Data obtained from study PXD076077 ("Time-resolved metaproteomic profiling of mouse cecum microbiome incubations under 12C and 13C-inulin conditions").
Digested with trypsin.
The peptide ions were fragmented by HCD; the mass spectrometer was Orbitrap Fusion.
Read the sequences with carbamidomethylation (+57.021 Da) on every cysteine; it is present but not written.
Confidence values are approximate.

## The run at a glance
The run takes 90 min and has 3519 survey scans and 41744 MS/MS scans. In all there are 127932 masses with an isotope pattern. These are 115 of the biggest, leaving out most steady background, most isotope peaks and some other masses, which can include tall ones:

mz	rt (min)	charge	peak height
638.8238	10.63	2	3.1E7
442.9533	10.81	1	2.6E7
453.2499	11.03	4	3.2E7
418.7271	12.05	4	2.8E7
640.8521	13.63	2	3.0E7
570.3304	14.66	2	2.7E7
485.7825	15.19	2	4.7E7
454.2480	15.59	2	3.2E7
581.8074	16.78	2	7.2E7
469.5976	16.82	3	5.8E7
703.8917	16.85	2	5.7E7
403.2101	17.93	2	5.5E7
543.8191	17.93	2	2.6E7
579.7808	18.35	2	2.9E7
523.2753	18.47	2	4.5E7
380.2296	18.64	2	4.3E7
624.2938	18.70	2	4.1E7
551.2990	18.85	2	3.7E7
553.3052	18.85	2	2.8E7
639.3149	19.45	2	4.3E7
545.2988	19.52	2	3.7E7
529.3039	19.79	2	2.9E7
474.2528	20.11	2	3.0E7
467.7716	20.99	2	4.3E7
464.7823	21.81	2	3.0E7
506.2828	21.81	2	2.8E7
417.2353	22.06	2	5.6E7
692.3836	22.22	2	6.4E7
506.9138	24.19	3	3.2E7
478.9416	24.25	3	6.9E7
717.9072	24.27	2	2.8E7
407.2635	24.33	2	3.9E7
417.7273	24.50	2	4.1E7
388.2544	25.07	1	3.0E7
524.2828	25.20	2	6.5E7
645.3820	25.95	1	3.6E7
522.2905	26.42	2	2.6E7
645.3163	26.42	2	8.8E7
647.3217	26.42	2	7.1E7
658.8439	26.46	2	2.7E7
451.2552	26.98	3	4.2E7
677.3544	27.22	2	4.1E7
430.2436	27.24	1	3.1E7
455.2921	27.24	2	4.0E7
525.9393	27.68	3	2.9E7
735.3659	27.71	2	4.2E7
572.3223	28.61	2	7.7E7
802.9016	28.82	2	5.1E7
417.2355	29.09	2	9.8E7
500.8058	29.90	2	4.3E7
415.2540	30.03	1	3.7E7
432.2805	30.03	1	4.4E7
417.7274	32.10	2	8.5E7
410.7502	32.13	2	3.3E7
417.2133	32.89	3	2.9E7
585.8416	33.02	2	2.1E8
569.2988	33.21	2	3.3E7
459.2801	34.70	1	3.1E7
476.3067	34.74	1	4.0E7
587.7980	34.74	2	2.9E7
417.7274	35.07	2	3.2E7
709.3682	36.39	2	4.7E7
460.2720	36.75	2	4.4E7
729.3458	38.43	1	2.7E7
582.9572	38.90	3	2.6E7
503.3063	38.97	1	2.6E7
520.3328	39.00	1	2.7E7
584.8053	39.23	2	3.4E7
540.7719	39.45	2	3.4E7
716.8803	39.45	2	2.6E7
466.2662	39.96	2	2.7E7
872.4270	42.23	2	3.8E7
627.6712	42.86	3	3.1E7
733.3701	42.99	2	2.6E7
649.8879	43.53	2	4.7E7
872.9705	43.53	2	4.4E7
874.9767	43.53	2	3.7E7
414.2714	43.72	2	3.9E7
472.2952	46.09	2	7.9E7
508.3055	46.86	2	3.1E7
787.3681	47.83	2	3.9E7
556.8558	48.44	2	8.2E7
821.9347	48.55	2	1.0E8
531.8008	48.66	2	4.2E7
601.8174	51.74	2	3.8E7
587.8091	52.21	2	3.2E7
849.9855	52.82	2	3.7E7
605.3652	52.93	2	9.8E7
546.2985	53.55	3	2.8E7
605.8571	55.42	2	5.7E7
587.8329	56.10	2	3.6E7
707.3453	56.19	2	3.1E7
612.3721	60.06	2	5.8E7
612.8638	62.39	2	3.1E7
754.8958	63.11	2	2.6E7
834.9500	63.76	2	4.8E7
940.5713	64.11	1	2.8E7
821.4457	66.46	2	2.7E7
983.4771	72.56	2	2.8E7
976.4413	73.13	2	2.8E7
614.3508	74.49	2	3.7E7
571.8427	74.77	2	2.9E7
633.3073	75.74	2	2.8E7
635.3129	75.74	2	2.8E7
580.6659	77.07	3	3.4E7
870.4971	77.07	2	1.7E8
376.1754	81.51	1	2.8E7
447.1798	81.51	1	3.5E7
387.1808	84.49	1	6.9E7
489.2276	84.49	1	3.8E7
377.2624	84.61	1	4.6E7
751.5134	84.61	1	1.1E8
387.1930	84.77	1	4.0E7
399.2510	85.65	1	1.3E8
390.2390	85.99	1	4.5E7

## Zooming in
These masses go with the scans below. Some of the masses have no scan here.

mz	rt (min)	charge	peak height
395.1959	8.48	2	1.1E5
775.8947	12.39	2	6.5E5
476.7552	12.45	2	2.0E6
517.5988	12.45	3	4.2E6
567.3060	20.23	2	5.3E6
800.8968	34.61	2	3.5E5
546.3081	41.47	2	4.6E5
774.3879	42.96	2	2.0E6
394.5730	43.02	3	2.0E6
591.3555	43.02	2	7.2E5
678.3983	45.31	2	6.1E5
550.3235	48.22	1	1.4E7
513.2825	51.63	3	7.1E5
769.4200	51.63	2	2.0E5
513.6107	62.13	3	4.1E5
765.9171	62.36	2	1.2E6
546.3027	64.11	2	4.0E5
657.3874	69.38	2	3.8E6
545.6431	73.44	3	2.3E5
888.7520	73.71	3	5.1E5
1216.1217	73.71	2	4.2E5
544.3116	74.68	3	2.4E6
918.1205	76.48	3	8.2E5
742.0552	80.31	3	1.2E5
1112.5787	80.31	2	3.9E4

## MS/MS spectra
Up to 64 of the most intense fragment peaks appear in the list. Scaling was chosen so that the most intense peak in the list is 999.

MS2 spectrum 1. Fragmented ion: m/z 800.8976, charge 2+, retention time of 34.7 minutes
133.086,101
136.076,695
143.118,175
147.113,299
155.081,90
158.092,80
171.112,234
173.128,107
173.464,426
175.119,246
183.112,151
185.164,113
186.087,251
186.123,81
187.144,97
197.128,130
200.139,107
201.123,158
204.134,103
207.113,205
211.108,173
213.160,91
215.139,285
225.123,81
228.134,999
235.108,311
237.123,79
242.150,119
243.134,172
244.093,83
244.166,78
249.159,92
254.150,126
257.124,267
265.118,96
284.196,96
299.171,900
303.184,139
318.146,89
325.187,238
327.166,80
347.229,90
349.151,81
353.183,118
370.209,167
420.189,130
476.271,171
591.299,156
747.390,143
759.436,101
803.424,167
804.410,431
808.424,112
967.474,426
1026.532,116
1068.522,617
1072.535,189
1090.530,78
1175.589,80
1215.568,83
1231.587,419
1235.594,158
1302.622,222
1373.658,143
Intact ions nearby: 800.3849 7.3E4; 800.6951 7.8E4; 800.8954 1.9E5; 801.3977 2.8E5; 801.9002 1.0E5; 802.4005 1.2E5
What each peak is: 136.076 = immonium Y, 147.113 = y_1, 158.092 = internal-NA-CO, 173.128 = internal-TV-CO, 183.112 = internal-TV-H2O, 186.087 = internal-NA, 200.139 = a_2, 201.123 = internal-TV, 207.113 = internal-AY-CO, 211.108 = b_2-NH3, 228.134 = b_2, 235.108 = internal-AY, 237.123 = internal-YT-CO, 257.124 = internal-NAA, 265.118 = internal-YT, 299.171 = b_3, 347.229 = y_3, 353.183 = b_4-NH3, 370.209 = b_4, 420.189 = internal-NAAY, 476.271 = y_4, 591.299 = y_5, 747.390 = y_7, 804.410 = y_8, 967.474 = y_9, 1068.522 = y_10, 1231.587 = y_11, 1302.622 = y_12, 1373.658 = y_13
Rank 1: INAAYTYGGVDETVK
Est. probability: 0.99
Lower-ranked matches: none

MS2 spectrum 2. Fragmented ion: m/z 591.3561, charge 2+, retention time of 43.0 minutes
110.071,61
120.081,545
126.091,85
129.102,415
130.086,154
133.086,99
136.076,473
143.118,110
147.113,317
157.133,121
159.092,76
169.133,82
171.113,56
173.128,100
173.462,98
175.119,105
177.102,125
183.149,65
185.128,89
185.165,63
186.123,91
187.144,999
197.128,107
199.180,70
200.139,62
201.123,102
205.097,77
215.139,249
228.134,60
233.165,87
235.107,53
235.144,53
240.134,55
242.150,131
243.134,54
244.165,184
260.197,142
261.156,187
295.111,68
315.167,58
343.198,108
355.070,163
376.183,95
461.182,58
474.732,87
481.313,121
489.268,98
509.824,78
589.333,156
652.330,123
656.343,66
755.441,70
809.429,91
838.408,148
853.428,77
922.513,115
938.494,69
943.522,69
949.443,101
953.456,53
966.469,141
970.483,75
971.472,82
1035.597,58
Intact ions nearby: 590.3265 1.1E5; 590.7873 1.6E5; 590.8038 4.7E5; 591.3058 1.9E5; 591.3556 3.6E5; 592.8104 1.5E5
What each peak is: 110.071 = immonium H, 129.102 = y_1-H2O, 130.086 = y_1-NH3, 136.076 = immonium Y, 147.113 = y_1, 260.197 = y_2, 481.313 = y_8++, 509.824 = y_9++, 809.429 = b_7, 922.513 = b_8, 1035.597 = b_9
Rank 1: YGPHIQLLLK
Est. probability: 0.85
Lower-ranked matches: YGPHIQLILK (0.10)
Mass alone cannot separate the I and L versions.
Likely interfering peptide: TIQWYLDNK/2 at m/z 590.80, with 215.139 = b_2, 261.156 = y_2, 343.198 = b_3, 376.183 = y_3, 489.268 = y_4, 652.330 = y_5, 838.408 = y_6, 966.469 = y_7

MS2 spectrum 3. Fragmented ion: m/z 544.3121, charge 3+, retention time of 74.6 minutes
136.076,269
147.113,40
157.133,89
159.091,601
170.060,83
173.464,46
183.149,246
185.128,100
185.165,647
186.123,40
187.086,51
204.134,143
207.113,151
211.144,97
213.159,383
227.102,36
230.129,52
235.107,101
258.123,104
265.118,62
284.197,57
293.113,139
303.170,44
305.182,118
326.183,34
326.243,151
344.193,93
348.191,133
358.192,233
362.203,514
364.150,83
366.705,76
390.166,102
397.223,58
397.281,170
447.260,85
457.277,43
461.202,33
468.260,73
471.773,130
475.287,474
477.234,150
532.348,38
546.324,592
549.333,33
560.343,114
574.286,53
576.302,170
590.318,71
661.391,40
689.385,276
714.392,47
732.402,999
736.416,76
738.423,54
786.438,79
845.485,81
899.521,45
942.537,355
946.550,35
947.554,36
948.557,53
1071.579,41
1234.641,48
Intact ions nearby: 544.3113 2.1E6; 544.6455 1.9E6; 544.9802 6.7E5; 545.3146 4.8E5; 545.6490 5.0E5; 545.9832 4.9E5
What each peak is: 136.076 = immonium Y, 147.113 = y_1, 157.133 = internal-IA-CO, 159.091 = immonium W, 183.149 = internal-PI-CO, 185.128 = internal-IA, 185.165 = a_2, 186.123 = y_2-H2O, 204.134 = y_2, 207.113 = internal-AY-CO, 211.144 = internal-PI, 213.159 = b_2, 227.102 = internal-EP, 230.129 = internal-WA-CO, 235.107 = internal-AY, 258.123 = internal-WA, 265.118 = internal-YE-CO, 284.197 = internal-VIA, 293.113 = internal-YE, 305.182 = y_3, 326.243 = b_3, 344.193 = y_4-H2O, 348.191 = internal-IAY, 358.192 = y_7-NH3++, 362.203 = y_4, 364.150 = internal-AYE, 366.705 = y_7++, 390.166 = internal-YEP, 397.223 = internal-PIW, 397.281 = b_4, 447.260 = internal-VIAY, 457.277 = y_5-H2O, 461.202 = internal-AYEP, 468.260 = internal-PIWA, 471.773 = y_9++, 475.287 = y_5, 477.234 = internal-IAYE, 532.348 = a_5, 546.324 = y_6, 560.343 = b_5, 661.391 = a_6, 689.385 = b_6, 714.392 = y_7-H2O, 732.402 = y_7, 786.438 = b_7, 845.485 = y_8, 899.521 = b_8, 942.537 = y_9, 1071.579 = y_10, 1234.641 = y_11
Rank 1: LVIAYEPIWAIGTGK
Est. probability: 0.80
Lower-ranked matches: IVIAYEPIWAIGTGK (0.15)
Mass alone cannot separate the I and L versions.

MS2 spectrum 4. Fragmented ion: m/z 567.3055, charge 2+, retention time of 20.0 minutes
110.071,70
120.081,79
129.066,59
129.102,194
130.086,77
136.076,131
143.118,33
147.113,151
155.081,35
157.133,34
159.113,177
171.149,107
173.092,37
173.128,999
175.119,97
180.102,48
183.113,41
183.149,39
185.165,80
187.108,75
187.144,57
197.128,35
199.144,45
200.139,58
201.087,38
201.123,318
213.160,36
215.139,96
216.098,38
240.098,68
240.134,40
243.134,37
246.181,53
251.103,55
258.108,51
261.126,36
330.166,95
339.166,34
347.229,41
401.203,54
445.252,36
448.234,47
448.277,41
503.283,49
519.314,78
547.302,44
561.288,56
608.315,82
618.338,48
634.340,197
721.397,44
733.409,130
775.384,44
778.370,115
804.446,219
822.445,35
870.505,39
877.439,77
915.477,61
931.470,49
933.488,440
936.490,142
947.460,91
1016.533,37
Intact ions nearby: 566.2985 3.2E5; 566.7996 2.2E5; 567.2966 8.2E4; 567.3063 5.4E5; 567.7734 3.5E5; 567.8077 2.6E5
What each peak is: 129.102 = y_1-H2O, 130.086 = y_1-NH3, 147.113 = y_1, 155.081 = internal-AT-H2O, 173.092 = internal-AT, 173.128 = a_2, 183.113 = b_2-H2O, 201.087 = internal-EA, 201.123 = b_2, 215.139 = internal-IE-CO, 243.134 = internal-IE, 246.181 = y_2, 330.166 = b_3, 347.229 = y_3, 401.203 = b_4, 448.277 = y_4, 519.314 = y_5, 634.340 = y_6, 733.409 = y_7, 804.446 = y_8, 915.477 = y_9-H2O, 933.488 = y_9
Rank 1: SIEAVDATTVK
Est. probability: 0.99
Lower-ranked matches: none

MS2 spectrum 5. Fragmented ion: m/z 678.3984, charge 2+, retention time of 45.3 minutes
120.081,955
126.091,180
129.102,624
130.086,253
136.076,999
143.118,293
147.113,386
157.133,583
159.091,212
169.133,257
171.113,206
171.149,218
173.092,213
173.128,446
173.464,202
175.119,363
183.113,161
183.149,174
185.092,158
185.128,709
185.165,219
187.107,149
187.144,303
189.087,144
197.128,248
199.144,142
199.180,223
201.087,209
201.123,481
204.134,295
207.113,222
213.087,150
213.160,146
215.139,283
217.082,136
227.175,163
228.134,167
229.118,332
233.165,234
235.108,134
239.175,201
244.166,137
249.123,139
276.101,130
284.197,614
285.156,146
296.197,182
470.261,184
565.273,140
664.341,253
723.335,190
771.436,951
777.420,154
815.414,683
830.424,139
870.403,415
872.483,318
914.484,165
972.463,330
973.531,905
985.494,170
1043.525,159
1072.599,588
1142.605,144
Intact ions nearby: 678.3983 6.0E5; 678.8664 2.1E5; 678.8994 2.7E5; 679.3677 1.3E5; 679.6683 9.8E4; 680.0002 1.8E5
What each peak is: 157.133 = a_2, 175.119 = y_1, 185.128 = b_2, 284.197 = b_3, 771.436 = y_7, 872.483 = y_8, 973.531 = y_9, 1072.599 = y_10
Rank 1: ALVVTTPEVSAIR
Est. probability: 0.95
Lower-ranked matches: none

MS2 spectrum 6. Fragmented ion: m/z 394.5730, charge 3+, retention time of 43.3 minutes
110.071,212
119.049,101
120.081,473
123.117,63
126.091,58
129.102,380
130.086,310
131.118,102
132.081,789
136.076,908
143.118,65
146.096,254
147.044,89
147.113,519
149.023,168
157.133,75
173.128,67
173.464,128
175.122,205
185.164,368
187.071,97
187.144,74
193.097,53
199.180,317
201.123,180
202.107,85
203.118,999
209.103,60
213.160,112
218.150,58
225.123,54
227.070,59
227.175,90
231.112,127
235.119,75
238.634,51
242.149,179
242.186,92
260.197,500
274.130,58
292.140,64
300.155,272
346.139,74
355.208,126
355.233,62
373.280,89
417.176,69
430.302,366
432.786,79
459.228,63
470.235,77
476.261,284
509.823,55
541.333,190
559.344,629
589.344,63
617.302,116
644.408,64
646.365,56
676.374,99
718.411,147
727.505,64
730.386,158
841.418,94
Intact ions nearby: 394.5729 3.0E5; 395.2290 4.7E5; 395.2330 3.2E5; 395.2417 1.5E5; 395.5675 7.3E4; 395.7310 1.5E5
The same neutral mass as scan 2, at another charge and at about the same time. Shared peaks include that scan's y_1, y_2 and y_9++.
What each peak is: 110.071 = immonium H, 129.102 = y_1-H2O, 130.086 = y_1-NH3, 136.076 = immonium Y, 147.113 = y_1, 187.144 = y_3++, 193.097 = a_2, 242.186 = y_2-H2O, 260.197 = y_2, 292.140 = internal-GPH, 355.233 = internal-IQL, 373.280 = y_3, 432.786 = y_7++, 476.261 = internal-PHIQ, 509.823 = y_9++, 589.344 = internal-PHIQL, 727.505 = y_6
Rank 1: YGPHIQLLLK
Est. probability: 0.85
Lower-ranked matches: YGPHIQLILK (0.10)
Mass alone cannot separate the I and L versions.

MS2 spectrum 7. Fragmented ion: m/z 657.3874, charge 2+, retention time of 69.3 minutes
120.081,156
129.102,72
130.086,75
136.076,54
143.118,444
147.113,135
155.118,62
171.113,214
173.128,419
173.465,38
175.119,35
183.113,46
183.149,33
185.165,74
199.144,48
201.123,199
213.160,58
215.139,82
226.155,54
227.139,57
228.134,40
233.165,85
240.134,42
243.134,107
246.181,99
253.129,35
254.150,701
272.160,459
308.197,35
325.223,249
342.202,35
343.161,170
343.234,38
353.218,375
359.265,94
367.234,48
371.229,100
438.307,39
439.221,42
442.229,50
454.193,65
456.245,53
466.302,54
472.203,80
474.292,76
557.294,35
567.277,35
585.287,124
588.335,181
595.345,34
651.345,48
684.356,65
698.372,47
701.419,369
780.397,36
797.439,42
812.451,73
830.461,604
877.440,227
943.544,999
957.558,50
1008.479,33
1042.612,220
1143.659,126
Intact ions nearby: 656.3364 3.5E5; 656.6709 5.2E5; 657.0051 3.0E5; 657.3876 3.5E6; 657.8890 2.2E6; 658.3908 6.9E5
What each peak is: 129.102 = y_1-H2O, 130.086 = y_1-NH3, 143.118 = a_2, 147.113 = y_1, 171.113 = b_2, 173.128 = internal-TV-CO, 183.113 = internal-TV-H2O, 185.165 = internal-VL-CO, 201.123 = internal-TV, 213.160 = internal-VL, 215.139 = internal-LE-CO, 228.134 = internal-LN, 243.134 = internal-LE, 246.181 = y_2, 254.150 = b_3-H2O, 272.160 = b_3, 342.202 = internal-VLE, 343.161 = internal-LND, 343.234 = a_4, 353.218 = b_4-H2O, 359.265 = y_3, 371.229 = b_4, 442.229 = internal-NDLV, 456.245 = internal-LNDL, 466.302 = b_5-H2O, 472.203 = internal-ELND, 474.292 = y_4, 588.335 = y_5, 595.345 = b_6-H2O, 701.419 = y_6, 812.451 = y_7-H2O, 830.461 = y_7, 943.544 = y_8, 1042.612 = y_9, 1143.659 = y_10
Rank 1: VATVLELNDLVK
Est. probability: 0.80
Lower-ranked matches: GLTVLELNDLVK (0.05)
More than one peptide fits the precursor and some of the fragments.

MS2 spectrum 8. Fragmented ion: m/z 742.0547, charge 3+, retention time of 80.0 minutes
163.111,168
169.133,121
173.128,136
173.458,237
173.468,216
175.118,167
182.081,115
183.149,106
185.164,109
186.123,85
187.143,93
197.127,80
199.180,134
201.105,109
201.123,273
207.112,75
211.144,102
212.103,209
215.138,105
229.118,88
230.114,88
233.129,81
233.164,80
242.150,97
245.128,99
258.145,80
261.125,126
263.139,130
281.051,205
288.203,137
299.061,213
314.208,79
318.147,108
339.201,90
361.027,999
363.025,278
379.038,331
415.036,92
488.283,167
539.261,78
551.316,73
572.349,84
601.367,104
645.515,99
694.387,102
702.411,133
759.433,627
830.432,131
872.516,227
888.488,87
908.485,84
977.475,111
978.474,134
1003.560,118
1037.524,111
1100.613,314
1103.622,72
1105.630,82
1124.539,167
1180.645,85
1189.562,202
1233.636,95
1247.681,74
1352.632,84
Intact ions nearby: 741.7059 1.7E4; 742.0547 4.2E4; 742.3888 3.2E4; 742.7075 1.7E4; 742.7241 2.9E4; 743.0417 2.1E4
What each peak is: 175.118 = y_1, 212.103 = b_3-H2O, 230.114 = b_3, 288.203 = y_2, 318.147 = internal-YGP, 488.283 = y_4, 601.367 = y_5, 702.411 = y_6, 759.433 = y_7, 830.432 = b_9, 872.516 = y_8, 977.475 = b_10, 978.474 = b_10 iso1, 1003.560 = y_9, 1100.613 = y_10, 1124.539 = b_11, 1247.681 = y_11, 1352.632 = b_13
Rank 1: ASAYGPLGIM(+15.99)FPMIGTLAELR
Est. probability: 0.99
Lower-ranked matches: none

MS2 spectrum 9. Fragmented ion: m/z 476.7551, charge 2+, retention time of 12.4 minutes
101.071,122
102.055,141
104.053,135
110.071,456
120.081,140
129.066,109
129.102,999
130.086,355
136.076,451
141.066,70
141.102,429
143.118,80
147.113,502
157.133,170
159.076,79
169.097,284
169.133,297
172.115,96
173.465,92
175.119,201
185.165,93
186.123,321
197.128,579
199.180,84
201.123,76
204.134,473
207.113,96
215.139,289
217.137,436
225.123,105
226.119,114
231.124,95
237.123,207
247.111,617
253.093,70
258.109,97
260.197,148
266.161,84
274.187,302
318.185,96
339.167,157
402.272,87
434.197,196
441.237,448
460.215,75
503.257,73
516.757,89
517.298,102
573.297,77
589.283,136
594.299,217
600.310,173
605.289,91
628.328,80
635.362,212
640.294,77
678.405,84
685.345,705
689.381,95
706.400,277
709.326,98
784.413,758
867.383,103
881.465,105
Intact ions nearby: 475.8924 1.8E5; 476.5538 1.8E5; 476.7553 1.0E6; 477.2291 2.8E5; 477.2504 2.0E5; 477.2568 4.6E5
What each peak is: 101.071 = immonium Q, 104.053 = immonium M, 141.102 = a_2, 169.097 = b_2, 247.111 = y_2, 441.237 = y_8++, 628.328 = y_5, 635.362 = internal-PVGRPQ, 678.405 = a_7, 685.345 = y_6, 706.400 = b_7, 784.413 = y_7, 881.465 = y_8
Rank 1: APVGRPQPM
Est. probability: 0.99
Lower-ranked matches: none

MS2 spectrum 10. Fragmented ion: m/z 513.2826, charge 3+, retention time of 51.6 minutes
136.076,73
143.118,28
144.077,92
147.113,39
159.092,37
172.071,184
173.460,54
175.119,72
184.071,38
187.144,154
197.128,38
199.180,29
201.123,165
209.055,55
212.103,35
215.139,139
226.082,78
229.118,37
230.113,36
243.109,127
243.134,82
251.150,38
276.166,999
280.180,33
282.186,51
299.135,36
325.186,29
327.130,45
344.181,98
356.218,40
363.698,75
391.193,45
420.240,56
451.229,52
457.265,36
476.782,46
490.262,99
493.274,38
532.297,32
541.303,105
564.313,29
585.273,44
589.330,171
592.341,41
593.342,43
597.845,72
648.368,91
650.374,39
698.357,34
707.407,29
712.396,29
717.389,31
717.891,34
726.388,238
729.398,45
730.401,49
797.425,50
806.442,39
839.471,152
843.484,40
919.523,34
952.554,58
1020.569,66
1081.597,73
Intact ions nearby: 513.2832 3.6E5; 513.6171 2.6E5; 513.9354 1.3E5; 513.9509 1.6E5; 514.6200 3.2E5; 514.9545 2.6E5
What each peak is: 144.077 = a_2, 172.071 = b_2, 175.119 = y_1, 187.144 = internal-TL-CO, 197.128 = internal-TL-H2O, 212.103 = internal-GAT-H2O, 215.139 = internal-TL, 226.082 = b_3-NH3, 230.113 = internal-GAT, 243.109 = b_3, 243.134 = internal-LE, 251.150 = internal-LH, 276.166 = y_2, 327.130 = b_4-NH3, 344.181 = internal-TLE, 356.218 = internal-LEI, 363.698 = y_6++, 391.193 = y_3, 420.240 = y_7++, 451.229 = internal-HVVD, 457.265 = internal-TLEI, 476.782 = y_8++, 490.262 = y_4, 493.274 = internal-EILH, 532.297 = y_9-H2O++, 541.303 = y_9++, 589.330 = y_5, 597.845 = y_10++, 648.368 = y_11++, 712.396 = y_13++, 726.388 = y_6, 839.471 = y_7, 952.554 = y_8, 1081.597 = y_9
Rank 1: NGATLEILHVVDTR
Est. probability: 0.99
Lower-ranked matches: none

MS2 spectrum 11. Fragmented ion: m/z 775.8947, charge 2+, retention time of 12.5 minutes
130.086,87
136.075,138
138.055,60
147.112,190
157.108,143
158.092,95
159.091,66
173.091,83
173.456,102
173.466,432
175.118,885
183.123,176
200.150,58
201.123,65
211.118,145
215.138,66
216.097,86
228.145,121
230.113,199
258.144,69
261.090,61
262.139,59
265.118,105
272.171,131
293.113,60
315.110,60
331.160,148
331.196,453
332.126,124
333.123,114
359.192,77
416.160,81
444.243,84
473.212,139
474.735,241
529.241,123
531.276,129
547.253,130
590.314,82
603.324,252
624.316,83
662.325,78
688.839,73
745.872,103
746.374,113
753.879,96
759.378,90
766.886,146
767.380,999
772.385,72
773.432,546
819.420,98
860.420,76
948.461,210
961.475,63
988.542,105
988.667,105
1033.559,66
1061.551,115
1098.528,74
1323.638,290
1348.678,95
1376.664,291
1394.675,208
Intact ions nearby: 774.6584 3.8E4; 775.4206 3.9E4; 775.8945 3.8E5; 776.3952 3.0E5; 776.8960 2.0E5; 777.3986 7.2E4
What each peak is: 157.108 = y_1-H2O, 158.092 = y_1-NH3, 159.091 = immonium W, 175.118 = y_1, 200.150 = a_2, 211.118 = b_2-NH3, 228.145 = b_2, 230.113 = internal-TQ, 473.212 = y_3-NH3, 474.735 = b_8++, 531.276 = b_9++, 590.314 = b_5, 603.324 = y_4, 624.316 = b_10++, 662.325 = y_10++, 688.839 = b_11++, 766.886 = p-H2O++, 767.380 = p-NH3++, 819.420 = b_7, 860.420 = y_6, 948.461 = b_8, 961.475 = y_7, 1061.551 = b_9, 1098.528 = y_8, 1323.638 = y_10, 1348.678 = a_11, 1376.664 = b_11, 1394.675 = y_11
Rank 1: RAPQHTQEIWER
Est. probability: 0.99
Lower-ranked matches: none

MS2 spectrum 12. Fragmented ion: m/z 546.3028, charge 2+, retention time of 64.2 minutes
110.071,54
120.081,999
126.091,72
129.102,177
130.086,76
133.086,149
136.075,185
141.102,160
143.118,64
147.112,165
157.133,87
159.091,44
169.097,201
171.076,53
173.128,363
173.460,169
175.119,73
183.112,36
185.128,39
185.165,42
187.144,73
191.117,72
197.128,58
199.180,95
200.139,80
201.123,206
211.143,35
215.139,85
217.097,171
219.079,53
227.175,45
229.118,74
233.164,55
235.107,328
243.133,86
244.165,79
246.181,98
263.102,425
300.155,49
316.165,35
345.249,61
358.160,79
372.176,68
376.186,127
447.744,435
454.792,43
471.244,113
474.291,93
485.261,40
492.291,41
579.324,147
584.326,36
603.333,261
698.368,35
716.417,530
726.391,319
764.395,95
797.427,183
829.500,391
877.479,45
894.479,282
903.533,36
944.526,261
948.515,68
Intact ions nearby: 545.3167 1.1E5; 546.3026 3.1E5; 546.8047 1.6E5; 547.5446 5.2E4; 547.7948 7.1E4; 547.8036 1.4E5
What each peak is: no ion series assigned
Rank 1: unknown

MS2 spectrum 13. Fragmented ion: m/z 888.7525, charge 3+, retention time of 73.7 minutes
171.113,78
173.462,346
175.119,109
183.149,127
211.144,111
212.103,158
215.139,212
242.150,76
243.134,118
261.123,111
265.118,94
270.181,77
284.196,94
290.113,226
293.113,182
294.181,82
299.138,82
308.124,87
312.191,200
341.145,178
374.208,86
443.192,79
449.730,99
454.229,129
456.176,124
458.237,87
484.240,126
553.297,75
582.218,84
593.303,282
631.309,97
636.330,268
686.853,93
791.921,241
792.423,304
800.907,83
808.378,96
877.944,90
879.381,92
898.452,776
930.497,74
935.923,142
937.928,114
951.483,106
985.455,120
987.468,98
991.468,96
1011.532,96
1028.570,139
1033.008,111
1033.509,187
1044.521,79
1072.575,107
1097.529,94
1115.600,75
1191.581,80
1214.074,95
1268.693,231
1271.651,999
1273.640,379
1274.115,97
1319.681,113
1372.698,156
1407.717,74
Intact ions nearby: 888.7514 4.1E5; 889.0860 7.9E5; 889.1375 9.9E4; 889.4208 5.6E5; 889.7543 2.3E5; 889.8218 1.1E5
What each peak is: 175.119 = y_1, 290.113 = b_3-H2O, 294.181 = internal-PLT-H2O, 308.124 = b_3, 312.191 = internal-PLT, 374.208 = internal-PYL, 449.730 = y_8++, 456.176 = internal-YYE, 582.218 = b_5-H2O, 593.303 = y_5, 636.330 = y_11++, 686.853 = y_12++, 791.921 = y_14++, 792.423 = y_14++ iso1, 877.944 = y_16++, 898.452 = y_8, 951.483 = y_17++, 1011.532 = y_9, 1033.008 = y_18++, 1033.509 = y_18++ iso1, 1097.529 = y_19++, 1271.651 = y_11, 1372.698 = y_12
Rank 1: GSYYEYFGDPLTPYLPAHPSSFR
Est. probability: 0.99
Lower-ranked matches: none

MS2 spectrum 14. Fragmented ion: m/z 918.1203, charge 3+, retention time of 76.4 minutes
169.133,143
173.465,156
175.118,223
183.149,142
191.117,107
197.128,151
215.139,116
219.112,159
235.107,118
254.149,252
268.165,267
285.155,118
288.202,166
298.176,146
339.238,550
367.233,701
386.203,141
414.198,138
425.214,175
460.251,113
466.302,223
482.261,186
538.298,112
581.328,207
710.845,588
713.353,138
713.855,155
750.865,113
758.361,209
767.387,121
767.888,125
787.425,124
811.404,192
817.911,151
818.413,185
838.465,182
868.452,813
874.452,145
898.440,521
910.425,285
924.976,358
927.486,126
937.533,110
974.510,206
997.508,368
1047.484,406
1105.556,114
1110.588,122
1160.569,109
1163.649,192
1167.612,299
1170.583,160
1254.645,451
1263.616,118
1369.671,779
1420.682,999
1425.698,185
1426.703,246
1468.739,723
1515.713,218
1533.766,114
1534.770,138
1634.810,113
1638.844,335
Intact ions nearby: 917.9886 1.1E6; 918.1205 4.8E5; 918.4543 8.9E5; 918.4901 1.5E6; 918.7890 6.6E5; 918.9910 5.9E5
What each peak is: 175.118 = y_1, 285.155 = b_4, 386.203 = y_3-NH3, 414.198 = b_5, 460.251 = y_4, 710.845 = y_12++, 767.387 = y_13++, 767.888 = y_13++ iso1, 817.911 = y_14++, 818.413 = y_14++ iso1, 874.452 = y_15++, 910.425 = y_8, 924.976 = y_16++, 974.510 = y_17++, 1047.484 = y_9, 1105.556 = y_19++, 1160.569 = y_10, 1420.682 = y_12, 1533.766 = y_13, 1534.770 = y_13 iso1, 1634.810 = y_14
Rank 1: GGLGEEDFVTLTLPYIHSAYEGVER
Est. probability: 0.99
Lower-ranked matches: none

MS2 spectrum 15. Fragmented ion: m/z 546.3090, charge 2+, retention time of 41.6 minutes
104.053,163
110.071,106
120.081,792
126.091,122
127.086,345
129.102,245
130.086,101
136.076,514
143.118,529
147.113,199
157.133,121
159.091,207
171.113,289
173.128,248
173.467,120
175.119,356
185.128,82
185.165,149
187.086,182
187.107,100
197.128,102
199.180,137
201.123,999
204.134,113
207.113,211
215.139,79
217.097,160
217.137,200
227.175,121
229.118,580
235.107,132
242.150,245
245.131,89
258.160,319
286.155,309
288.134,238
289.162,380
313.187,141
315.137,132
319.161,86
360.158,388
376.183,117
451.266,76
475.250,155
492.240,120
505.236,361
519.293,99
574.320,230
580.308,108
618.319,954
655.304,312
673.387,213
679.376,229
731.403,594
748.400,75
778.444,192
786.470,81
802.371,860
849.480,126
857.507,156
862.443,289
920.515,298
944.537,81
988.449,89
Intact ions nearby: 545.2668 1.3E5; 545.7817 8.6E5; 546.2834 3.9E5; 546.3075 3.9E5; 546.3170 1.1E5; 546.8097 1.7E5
What each peak is: 120.081 = immonium F, 129.102 = y_1-H2O, 130.086 = y_1-NH3, 147.113 = y_1, 187.107 = y_2-NH3, 204.134 = y_2, 207.113 = a_2, 217.097 = b_2-H2O, 235.107 = b_2, 288.134 = b_3-H2O, 319.161 = y_3, 376.183 = y_4, 475.250 = y_5, 574.320 = y_6, 673.387 = y_7, 786.470 = y_8, 857.507 = y_9, 944.537 = y_10
Rank 1: FSALVVVGDGK
Est. probability: 0.99
Lower-ranked matches: none

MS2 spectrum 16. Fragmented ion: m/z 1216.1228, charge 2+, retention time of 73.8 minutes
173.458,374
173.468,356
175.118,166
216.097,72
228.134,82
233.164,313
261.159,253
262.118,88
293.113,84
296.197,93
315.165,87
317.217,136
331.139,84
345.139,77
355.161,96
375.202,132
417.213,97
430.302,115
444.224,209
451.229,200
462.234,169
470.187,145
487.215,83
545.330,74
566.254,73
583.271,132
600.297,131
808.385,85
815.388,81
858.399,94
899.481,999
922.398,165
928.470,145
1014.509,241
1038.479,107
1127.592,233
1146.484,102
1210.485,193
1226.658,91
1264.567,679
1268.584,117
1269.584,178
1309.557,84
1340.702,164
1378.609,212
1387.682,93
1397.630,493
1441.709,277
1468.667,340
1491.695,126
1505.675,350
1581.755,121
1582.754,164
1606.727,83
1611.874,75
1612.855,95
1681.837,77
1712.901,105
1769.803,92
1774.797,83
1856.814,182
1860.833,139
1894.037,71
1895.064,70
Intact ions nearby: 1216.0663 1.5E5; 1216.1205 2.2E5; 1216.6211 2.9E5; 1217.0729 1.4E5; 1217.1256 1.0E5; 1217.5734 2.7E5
What each peak is: 233.164 = a_2, 261.159 = b_2, 315.165 = internal-TNV, 317.217 = y_3, 345.139 = internal-TDQ, 355.161 = internal-PQE, 430.302 = y_4, 470.187 = internal-DPQE, 545.330 = y_5, 583.271 = internal-PQEDL, 899.481 = y_8, 1014.509 = y_9, 1127.592 = y_10, 1226.658 = y_11, 1340.702 = y_12, 1712.901 = y_16
Rank 1: FITDQNTGLTNVLDPQEDLGIK
Est. probability: 0.99
Lower-ranked matches: none
Likely interfering peptide: DSGLNISQLPVVGCAPEWM(+15.99)SEK/2 at m/z 1217.07, with 487.215 = b_5, 600.297 = b_6, 815.388 = b_8, 922.398 = y_7, 928.470 = b_9, 1210.485 = y_10, 1309.557 = y_11, 1505.675 = y_13

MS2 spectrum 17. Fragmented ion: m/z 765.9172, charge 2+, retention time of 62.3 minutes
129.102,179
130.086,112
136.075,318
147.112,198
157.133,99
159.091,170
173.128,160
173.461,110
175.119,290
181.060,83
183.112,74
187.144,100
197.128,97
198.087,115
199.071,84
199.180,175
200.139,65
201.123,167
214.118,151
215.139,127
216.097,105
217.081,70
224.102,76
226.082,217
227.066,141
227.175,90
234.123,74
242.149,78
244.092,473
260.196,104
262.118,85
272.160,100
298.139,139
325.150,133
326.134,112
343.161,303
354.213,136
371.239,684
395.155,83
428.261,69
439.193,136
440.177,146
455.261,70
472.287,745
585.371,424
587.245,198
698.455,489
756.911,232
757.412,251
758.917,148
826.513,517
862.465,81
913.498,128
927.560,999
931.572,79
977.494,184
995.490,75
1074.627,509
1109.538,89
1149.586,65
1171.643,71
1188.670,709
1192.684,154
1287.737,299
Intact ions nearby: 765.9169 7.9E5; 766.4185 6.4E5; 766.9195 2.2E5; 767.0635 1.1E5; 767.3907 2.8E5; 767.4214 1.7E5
What each peak is: 175.119 = y_1, 187.144 = internal-IT-CO, 197.128 = internal-PV, 199.180 = internal-LI-CO, 214.118 = internal-VN, 215.139 = internal-IT, 216.097 = a_2, 226.082 = b_2-H2O, 227.066 = b_2-NH3, 227.175 = internal-LI, 234.123 = internal-NF-CO, 242.149 = internal-QL, 244.092 = b_2, 262.118 = internal-NF, 325.150 = b_3-H2O, 326.134 = b_3-NH3, 343.161 = b_3, 354.213 = y_3-NH3, 371.239 = y_3, 439.193 = b_4-H2O, 440.177 = b_4-NH3, 455.261 = y_4-NH3, 472.287 = y_4, 585.371 = y_5, 587.245 = b_5-NH3, 698.455 = y_6, 756.911 = p-H2O++, 757.412 = p-H2O++ iso1, 826.513 = y_7, 927.560 = y_8, 1074.627 = y_9, 1171.643 = y_10-NH3, 1188.670 = y_10, 1287.737 = y_11
Rank 1: QDVNFTQLITPVR
Est. probability: 0.99
Lower-ranked matches: none

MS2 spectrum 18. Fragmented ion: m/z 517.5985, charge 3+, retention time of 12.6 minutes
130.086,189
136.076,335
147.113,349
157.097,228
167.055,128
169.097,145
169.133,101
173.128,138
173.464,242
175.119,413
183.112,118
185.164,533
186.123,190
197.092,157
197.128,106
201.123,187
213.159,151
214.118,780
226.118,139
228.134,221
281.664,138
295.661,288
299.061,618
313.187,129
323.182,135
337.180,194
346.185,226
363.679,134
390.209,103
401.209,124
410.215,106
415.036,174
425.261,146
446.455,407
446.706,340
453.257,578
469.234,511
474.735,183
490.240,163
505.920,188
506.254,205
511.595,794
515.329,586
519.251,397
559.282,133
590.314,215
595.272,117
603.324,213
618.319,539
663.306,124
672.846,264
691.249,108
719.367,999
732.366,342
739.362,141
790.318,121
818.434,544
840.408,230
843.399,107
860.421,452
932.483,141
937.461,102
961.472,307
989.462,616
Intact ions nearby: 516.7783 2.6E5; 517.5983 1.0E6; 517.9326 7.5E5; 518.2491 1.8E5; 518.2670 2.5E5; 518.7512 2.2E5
Same neutral mass as scan 11, at another charge and at about the same time. Recurring here: scan 11's b_5, b_8++, y_1, y_4, y_6 and y_7.
What each peak is: 175.119 = y_1, 295.661 = b_5++, 337.180 = b_6-H2O++, 346.185 = b_6++, 401.209 = b_7-H2O++, 410.215 = b_7++, 425.261 = a_4, 453.257 = b_4, 474.735 = b_8++, 490.240 = y_3, 511.595 = p-H2O+++, 590.314 = b_5, 603.324 = y_4, 732.366 = y_5, 843.399 = y_6-NH3, 860.421 = y_6, 961.472 = y_7
Rank 1: RAPQHTQEIWER
Est. probability: 0.99
Lower-ranked matches: none

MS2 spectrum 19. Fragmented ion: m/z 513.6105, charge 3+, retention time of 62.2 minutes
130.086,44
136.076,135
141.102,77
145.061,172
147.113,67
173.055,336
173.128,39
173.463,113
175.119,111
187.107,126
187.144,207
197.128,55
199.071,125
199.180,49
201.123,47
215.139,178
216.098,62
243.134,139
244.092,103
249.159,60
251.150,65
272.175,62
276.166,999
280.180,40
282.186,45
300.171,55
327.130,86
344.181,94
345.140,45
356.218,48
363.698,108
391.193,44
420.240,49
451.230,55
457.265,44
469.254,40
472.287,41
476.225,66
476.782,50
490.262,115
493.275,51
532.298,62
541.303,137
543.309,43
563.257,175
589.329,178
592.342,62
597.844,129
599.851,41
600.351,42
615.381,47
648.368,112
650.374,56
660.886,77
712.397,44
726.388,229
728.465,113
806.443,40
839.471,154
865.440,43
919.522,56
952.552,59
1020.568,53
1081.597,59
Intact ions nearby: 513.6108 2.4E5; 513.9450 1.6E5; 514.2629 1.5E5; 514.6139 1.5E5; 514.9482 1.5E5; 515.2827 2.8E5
Relative to scan 10, the neutral mass is about 0.98 Da heavier. Recurring here: scan 10's y_7++, y_8, y_8++, y_9, y_9++, y_10++, y_11++ and y_13++. Moved by the same mass: that scan's b_2 to 173.055, b_3 to 244.092.
What each peak is: 145.061 = a_2, 173.055 = b_2, 175.119 = y_1, 187.144 = internal-TL-CO, 197.128 = internal-TL-H2O, 215.139 = internal-TL, 216.098 = a_3, 243.134 = internal-LE, 244.092 = b_3, 251.150 = internal-LH, 276.166 = y_2, 327.130 = b_4-H2O, 344.181 = internal-TLE, 345.140 = b_4, 356.218 = internal-LEI, 363.698 = y_6++, 391.193 = y_3, 420.240 = y_7++, 451.230 = internal-HVVD, 457.265 = internal-TLEI, 476.782 = y_8++, 490.262 = y_4, 493.275 = internal-EILH, 532.298 = y_9-H2O++, 541.303 = y_9++, 589.329 = y_5, 597.844 = y_10++, 648.368 = y_11++, 712.397 = y_13++, 726.388 = y_6, 839.471 = y_7, 952.552 = y_8, 1081.597 = y_9
Rank 1: N(+0.98)GATLEILHVVDTR
Est. probability: 0.99
Lower-ranked matches: none

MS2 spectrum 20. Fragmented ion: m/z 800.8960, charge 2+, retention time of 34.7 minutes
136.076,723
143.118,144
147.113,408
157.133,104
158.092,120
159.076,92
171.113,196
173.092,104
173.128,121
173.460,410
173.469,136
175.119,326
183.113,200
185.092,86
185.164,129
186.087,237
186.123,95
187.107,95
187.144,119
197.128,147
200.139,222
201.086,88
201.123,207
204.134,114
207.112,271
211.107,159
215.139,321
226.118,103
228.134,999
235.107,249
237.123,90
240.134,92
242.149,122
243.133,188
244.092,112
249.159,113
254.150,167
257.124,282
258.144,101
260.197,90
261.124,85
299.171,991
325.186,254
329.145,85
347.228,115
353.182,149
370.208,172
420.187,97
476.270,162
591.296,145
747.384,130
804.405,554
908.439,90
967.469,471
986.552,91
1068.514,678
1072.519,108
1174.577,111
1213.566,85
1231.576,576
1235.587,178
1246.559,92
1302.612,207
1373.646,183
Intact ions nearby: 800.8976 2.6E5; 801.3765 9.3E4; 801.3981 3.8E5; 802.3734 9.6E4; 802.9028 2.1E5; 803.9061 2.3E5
Same precursor as scan 1 and at about the same time. Recurring here: scan 1's y_5, y_7, y_8, y_9, y_10, y_11, y_12 and y_13.
What each peak is: 136.076 = immonium Y, 147.113 = y_1, 158.092 = internal-NA-CO, 173.128 = internal-TV-CO, 183.113 = internal-TV-H2O, 186.087 = internal-NA, 200.139 = a_2, 201.123 = internal-TV, 207.112 = internal-AY-CO, 211.107 = b_2-NH3, 228.134 = b_2, 235.107 = internal-AY, 257.124 = internal-NAA, 299.171 = b_3, 329.145 = internal-GGVD, 347.228 = y_3, 353.182 = b_4-NH3, 370.208 = b_4, 420.187 = internal-NAAY, 476.270 = y_4, 591.296 = y_5, 747.384 = y_7, 804.405 = y_8, 967.469 = y_9, 1068.514 = y_10, 1213.566 = y_11-H2O, 1231.576 = y_11, 1302.612 = y_12, 1373.646 = y_13
Rank 1: INAAYTYGGVDETVK
Est. probability: 0.99
Lower-ranked matches: none

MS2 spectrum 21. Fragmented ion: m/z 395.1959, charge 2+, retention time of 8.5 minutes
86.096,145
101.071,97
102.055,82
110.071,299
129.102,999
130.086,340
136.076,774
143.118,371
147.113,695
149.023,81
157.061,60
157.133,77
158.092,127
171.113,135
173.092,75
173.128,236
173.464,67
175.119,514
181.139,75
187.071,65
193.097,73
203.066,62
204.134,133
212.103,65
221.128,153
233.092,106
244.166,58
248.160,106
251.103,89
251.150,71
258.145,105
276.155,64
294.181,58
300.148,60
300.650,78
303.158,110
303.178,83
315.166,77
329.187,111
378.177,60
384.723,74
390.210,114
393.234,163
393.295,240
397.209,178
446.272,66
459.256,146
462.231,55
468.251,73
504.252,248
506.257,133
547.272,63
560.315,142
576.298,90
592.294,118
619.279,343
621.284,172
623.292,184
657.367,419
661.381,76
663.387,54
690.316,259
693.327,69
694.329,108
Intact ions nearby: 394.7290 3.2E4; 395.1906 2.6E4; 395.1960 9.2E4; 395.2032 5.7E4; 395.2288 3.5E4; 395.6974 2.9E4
What each peak is: 143.118 = a_2, 158.092 = y_1-NH3, 171.113 = b_2, 175.119 = y_1, 258.145 = a_3, 303.178 = y_3, 390.210 = y_4, 504.252 = y_5, 619.279 = y_6, 690.316 = y_7
Rank 1: VADNSGAR
Est. probability: 0.99
Lower-ranked matches: none

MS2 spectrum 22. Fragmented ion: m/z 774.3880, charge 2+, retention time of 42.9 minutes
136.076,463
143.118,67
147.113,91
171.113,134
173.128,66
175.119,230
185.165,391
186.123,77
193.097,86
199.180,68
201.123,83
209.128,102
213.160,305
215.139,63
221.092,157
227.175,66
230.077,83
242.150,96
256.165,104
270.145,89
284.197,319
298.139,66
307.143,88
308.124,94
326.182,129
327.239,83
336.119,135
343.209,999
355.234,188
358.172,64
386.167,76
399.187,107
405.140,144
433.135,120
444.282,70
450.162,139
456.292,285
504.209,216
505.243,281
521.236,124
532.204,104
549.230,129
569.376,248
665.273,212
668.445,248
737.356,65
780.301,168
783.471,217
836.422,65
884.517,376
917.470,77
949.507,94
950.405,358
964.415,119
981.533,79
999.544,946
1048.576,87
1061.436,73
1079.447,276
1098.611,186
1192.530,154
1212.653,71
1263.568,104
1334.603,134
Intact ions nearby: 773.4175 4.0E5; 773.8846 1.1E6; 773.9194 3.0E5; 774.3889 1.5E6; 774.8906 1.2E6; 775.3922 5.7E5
What each peak is: 136.076 = immonium Y, 175.119 = y_1, 185.165 = internal-VI-CO, 193.097 = a_2, 199.180 = internal-II-CO, 213.160 = internal-VI, 221.092 = b_2, 227.175 = internal-II, 230.077 = internal-DN, 308.124 = a_3, 326.182 = y_3-NH3, 336.119 = b_3, 343.209 = y_3, 386.167 = internal-GDNV, 433.135 = b_4-NH3, 450.162 = b_4, 456.292 = y_4, 521.236 = a_5, 532.204 = b_5-NH3, 549.230 = b_5, 569.376 = y_5, 668.445 = y_6, 783.471 = y_7, 884.517 = y_8, 981.533 = y_9-H2O, 999.544 = y_9, 1098.611 = y_10, 1212.653 = y_11
Rank 1: YGDNVDTDVIIPAR
Est. probability: 0.99
Lower-ranked matches: none

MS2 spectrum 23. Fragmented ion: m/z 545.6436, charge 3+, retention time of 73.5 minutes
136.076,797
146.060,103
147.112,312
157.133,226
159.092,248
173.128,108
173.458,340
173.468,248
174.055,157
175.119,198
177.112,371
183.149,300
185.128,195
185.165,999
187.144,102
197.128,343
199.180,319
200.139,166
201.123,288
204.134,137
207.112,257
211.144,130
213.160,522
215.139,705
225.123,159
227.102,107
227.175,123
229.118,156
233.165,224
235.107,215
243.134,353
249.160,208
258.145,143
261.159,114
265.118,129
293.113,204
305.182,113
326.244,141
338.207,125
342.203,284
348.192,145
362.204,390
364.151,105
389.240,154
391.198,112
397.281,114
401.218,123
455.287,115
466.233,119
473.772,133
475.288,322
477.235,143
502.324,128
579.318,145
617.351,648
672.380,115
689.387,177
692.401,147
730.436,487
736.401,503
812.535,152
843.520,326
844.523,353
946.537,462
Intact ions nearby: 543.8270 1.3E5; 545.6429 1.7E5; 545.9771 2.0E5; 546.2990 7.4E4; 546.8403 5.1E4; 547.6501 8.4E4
What each peak is: 136.076 = immonium Y, 147.112 = y_1, 159.092 = immonium W, 185.165 = a_2, 204.134 = y_2, 213.160 = b_2, 305.182 = y_3, 326.244 = b_3, 348.192 = internal-IAY, 362.204 = y_4, 364.151 = internal-AYE, 397.281 = b_4, 401.218 = internal-PIW(+3.99), 473.772 = y_9++, 475.288 = y_5, 477.235 = internal-IAYE, 689.387 = b_6, 736.401 = y_7, 946.537 = y_9
Rank 1: LVIAYEPIW(+3.99)AIGTGK
Est. probability: 0.75
Lower-ranked matches: IVIAYEPIW(+3.99)AIGTGK (0.15)
Mass alone cannot separate the I and L versions.

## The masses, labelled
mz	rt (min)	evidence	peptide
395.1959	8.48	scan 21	VADNSGAR
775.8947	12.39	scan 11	RAPQHTQEIWER
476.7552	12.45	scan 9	APVGRPQPM
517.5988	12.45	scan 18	RAPQHTQEIWER
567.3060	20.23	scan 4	SIEAVDATTVK
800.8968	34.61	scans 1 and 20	INAAYTYGGVDETVK
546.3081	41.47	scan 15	FSALVVVGDGK
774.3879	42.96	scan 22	YGDNVDTDVIIPAR
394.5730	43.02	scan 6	YGPHIQLLLK
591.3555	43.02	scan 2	YGPHIQLLLK
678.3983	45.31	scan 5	ALVVTTPEVSAIR
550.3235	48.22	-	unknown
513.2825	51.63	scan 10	NGATLEILHVVDTR
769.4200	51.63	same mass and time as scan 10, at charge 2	NGATLEILHVVDTR
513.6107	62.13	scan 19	N(+0.98)GATLEILHVVDTR
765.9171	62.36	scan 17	QDVNFTQLITPVR
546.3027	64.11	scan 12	unknown
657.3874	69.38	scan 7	VATVLELNDLVK (uncertain)
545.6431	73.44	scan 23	LVIAYEPIW(+3.99)AIGTGK (I or L uncertain)
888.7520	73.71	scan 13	GSYYEYFGDPLTPYLPAHPSSFR
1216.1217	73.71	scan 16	FITDQNTGLTNVLDPQEDLGIK
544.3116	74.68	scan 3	LVIAYEPIWAIGTGK (I or L uncertain)
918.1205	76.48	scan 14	GGLGEEDFVTLTLPYIHSAYEGVER
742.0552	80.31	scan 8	ASAYGPLGIM(+15.99)FPMIGTLAELR
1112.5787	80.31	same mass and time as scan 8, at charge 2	ASAYGPLGIM(+15.99)FPMIGTLAELR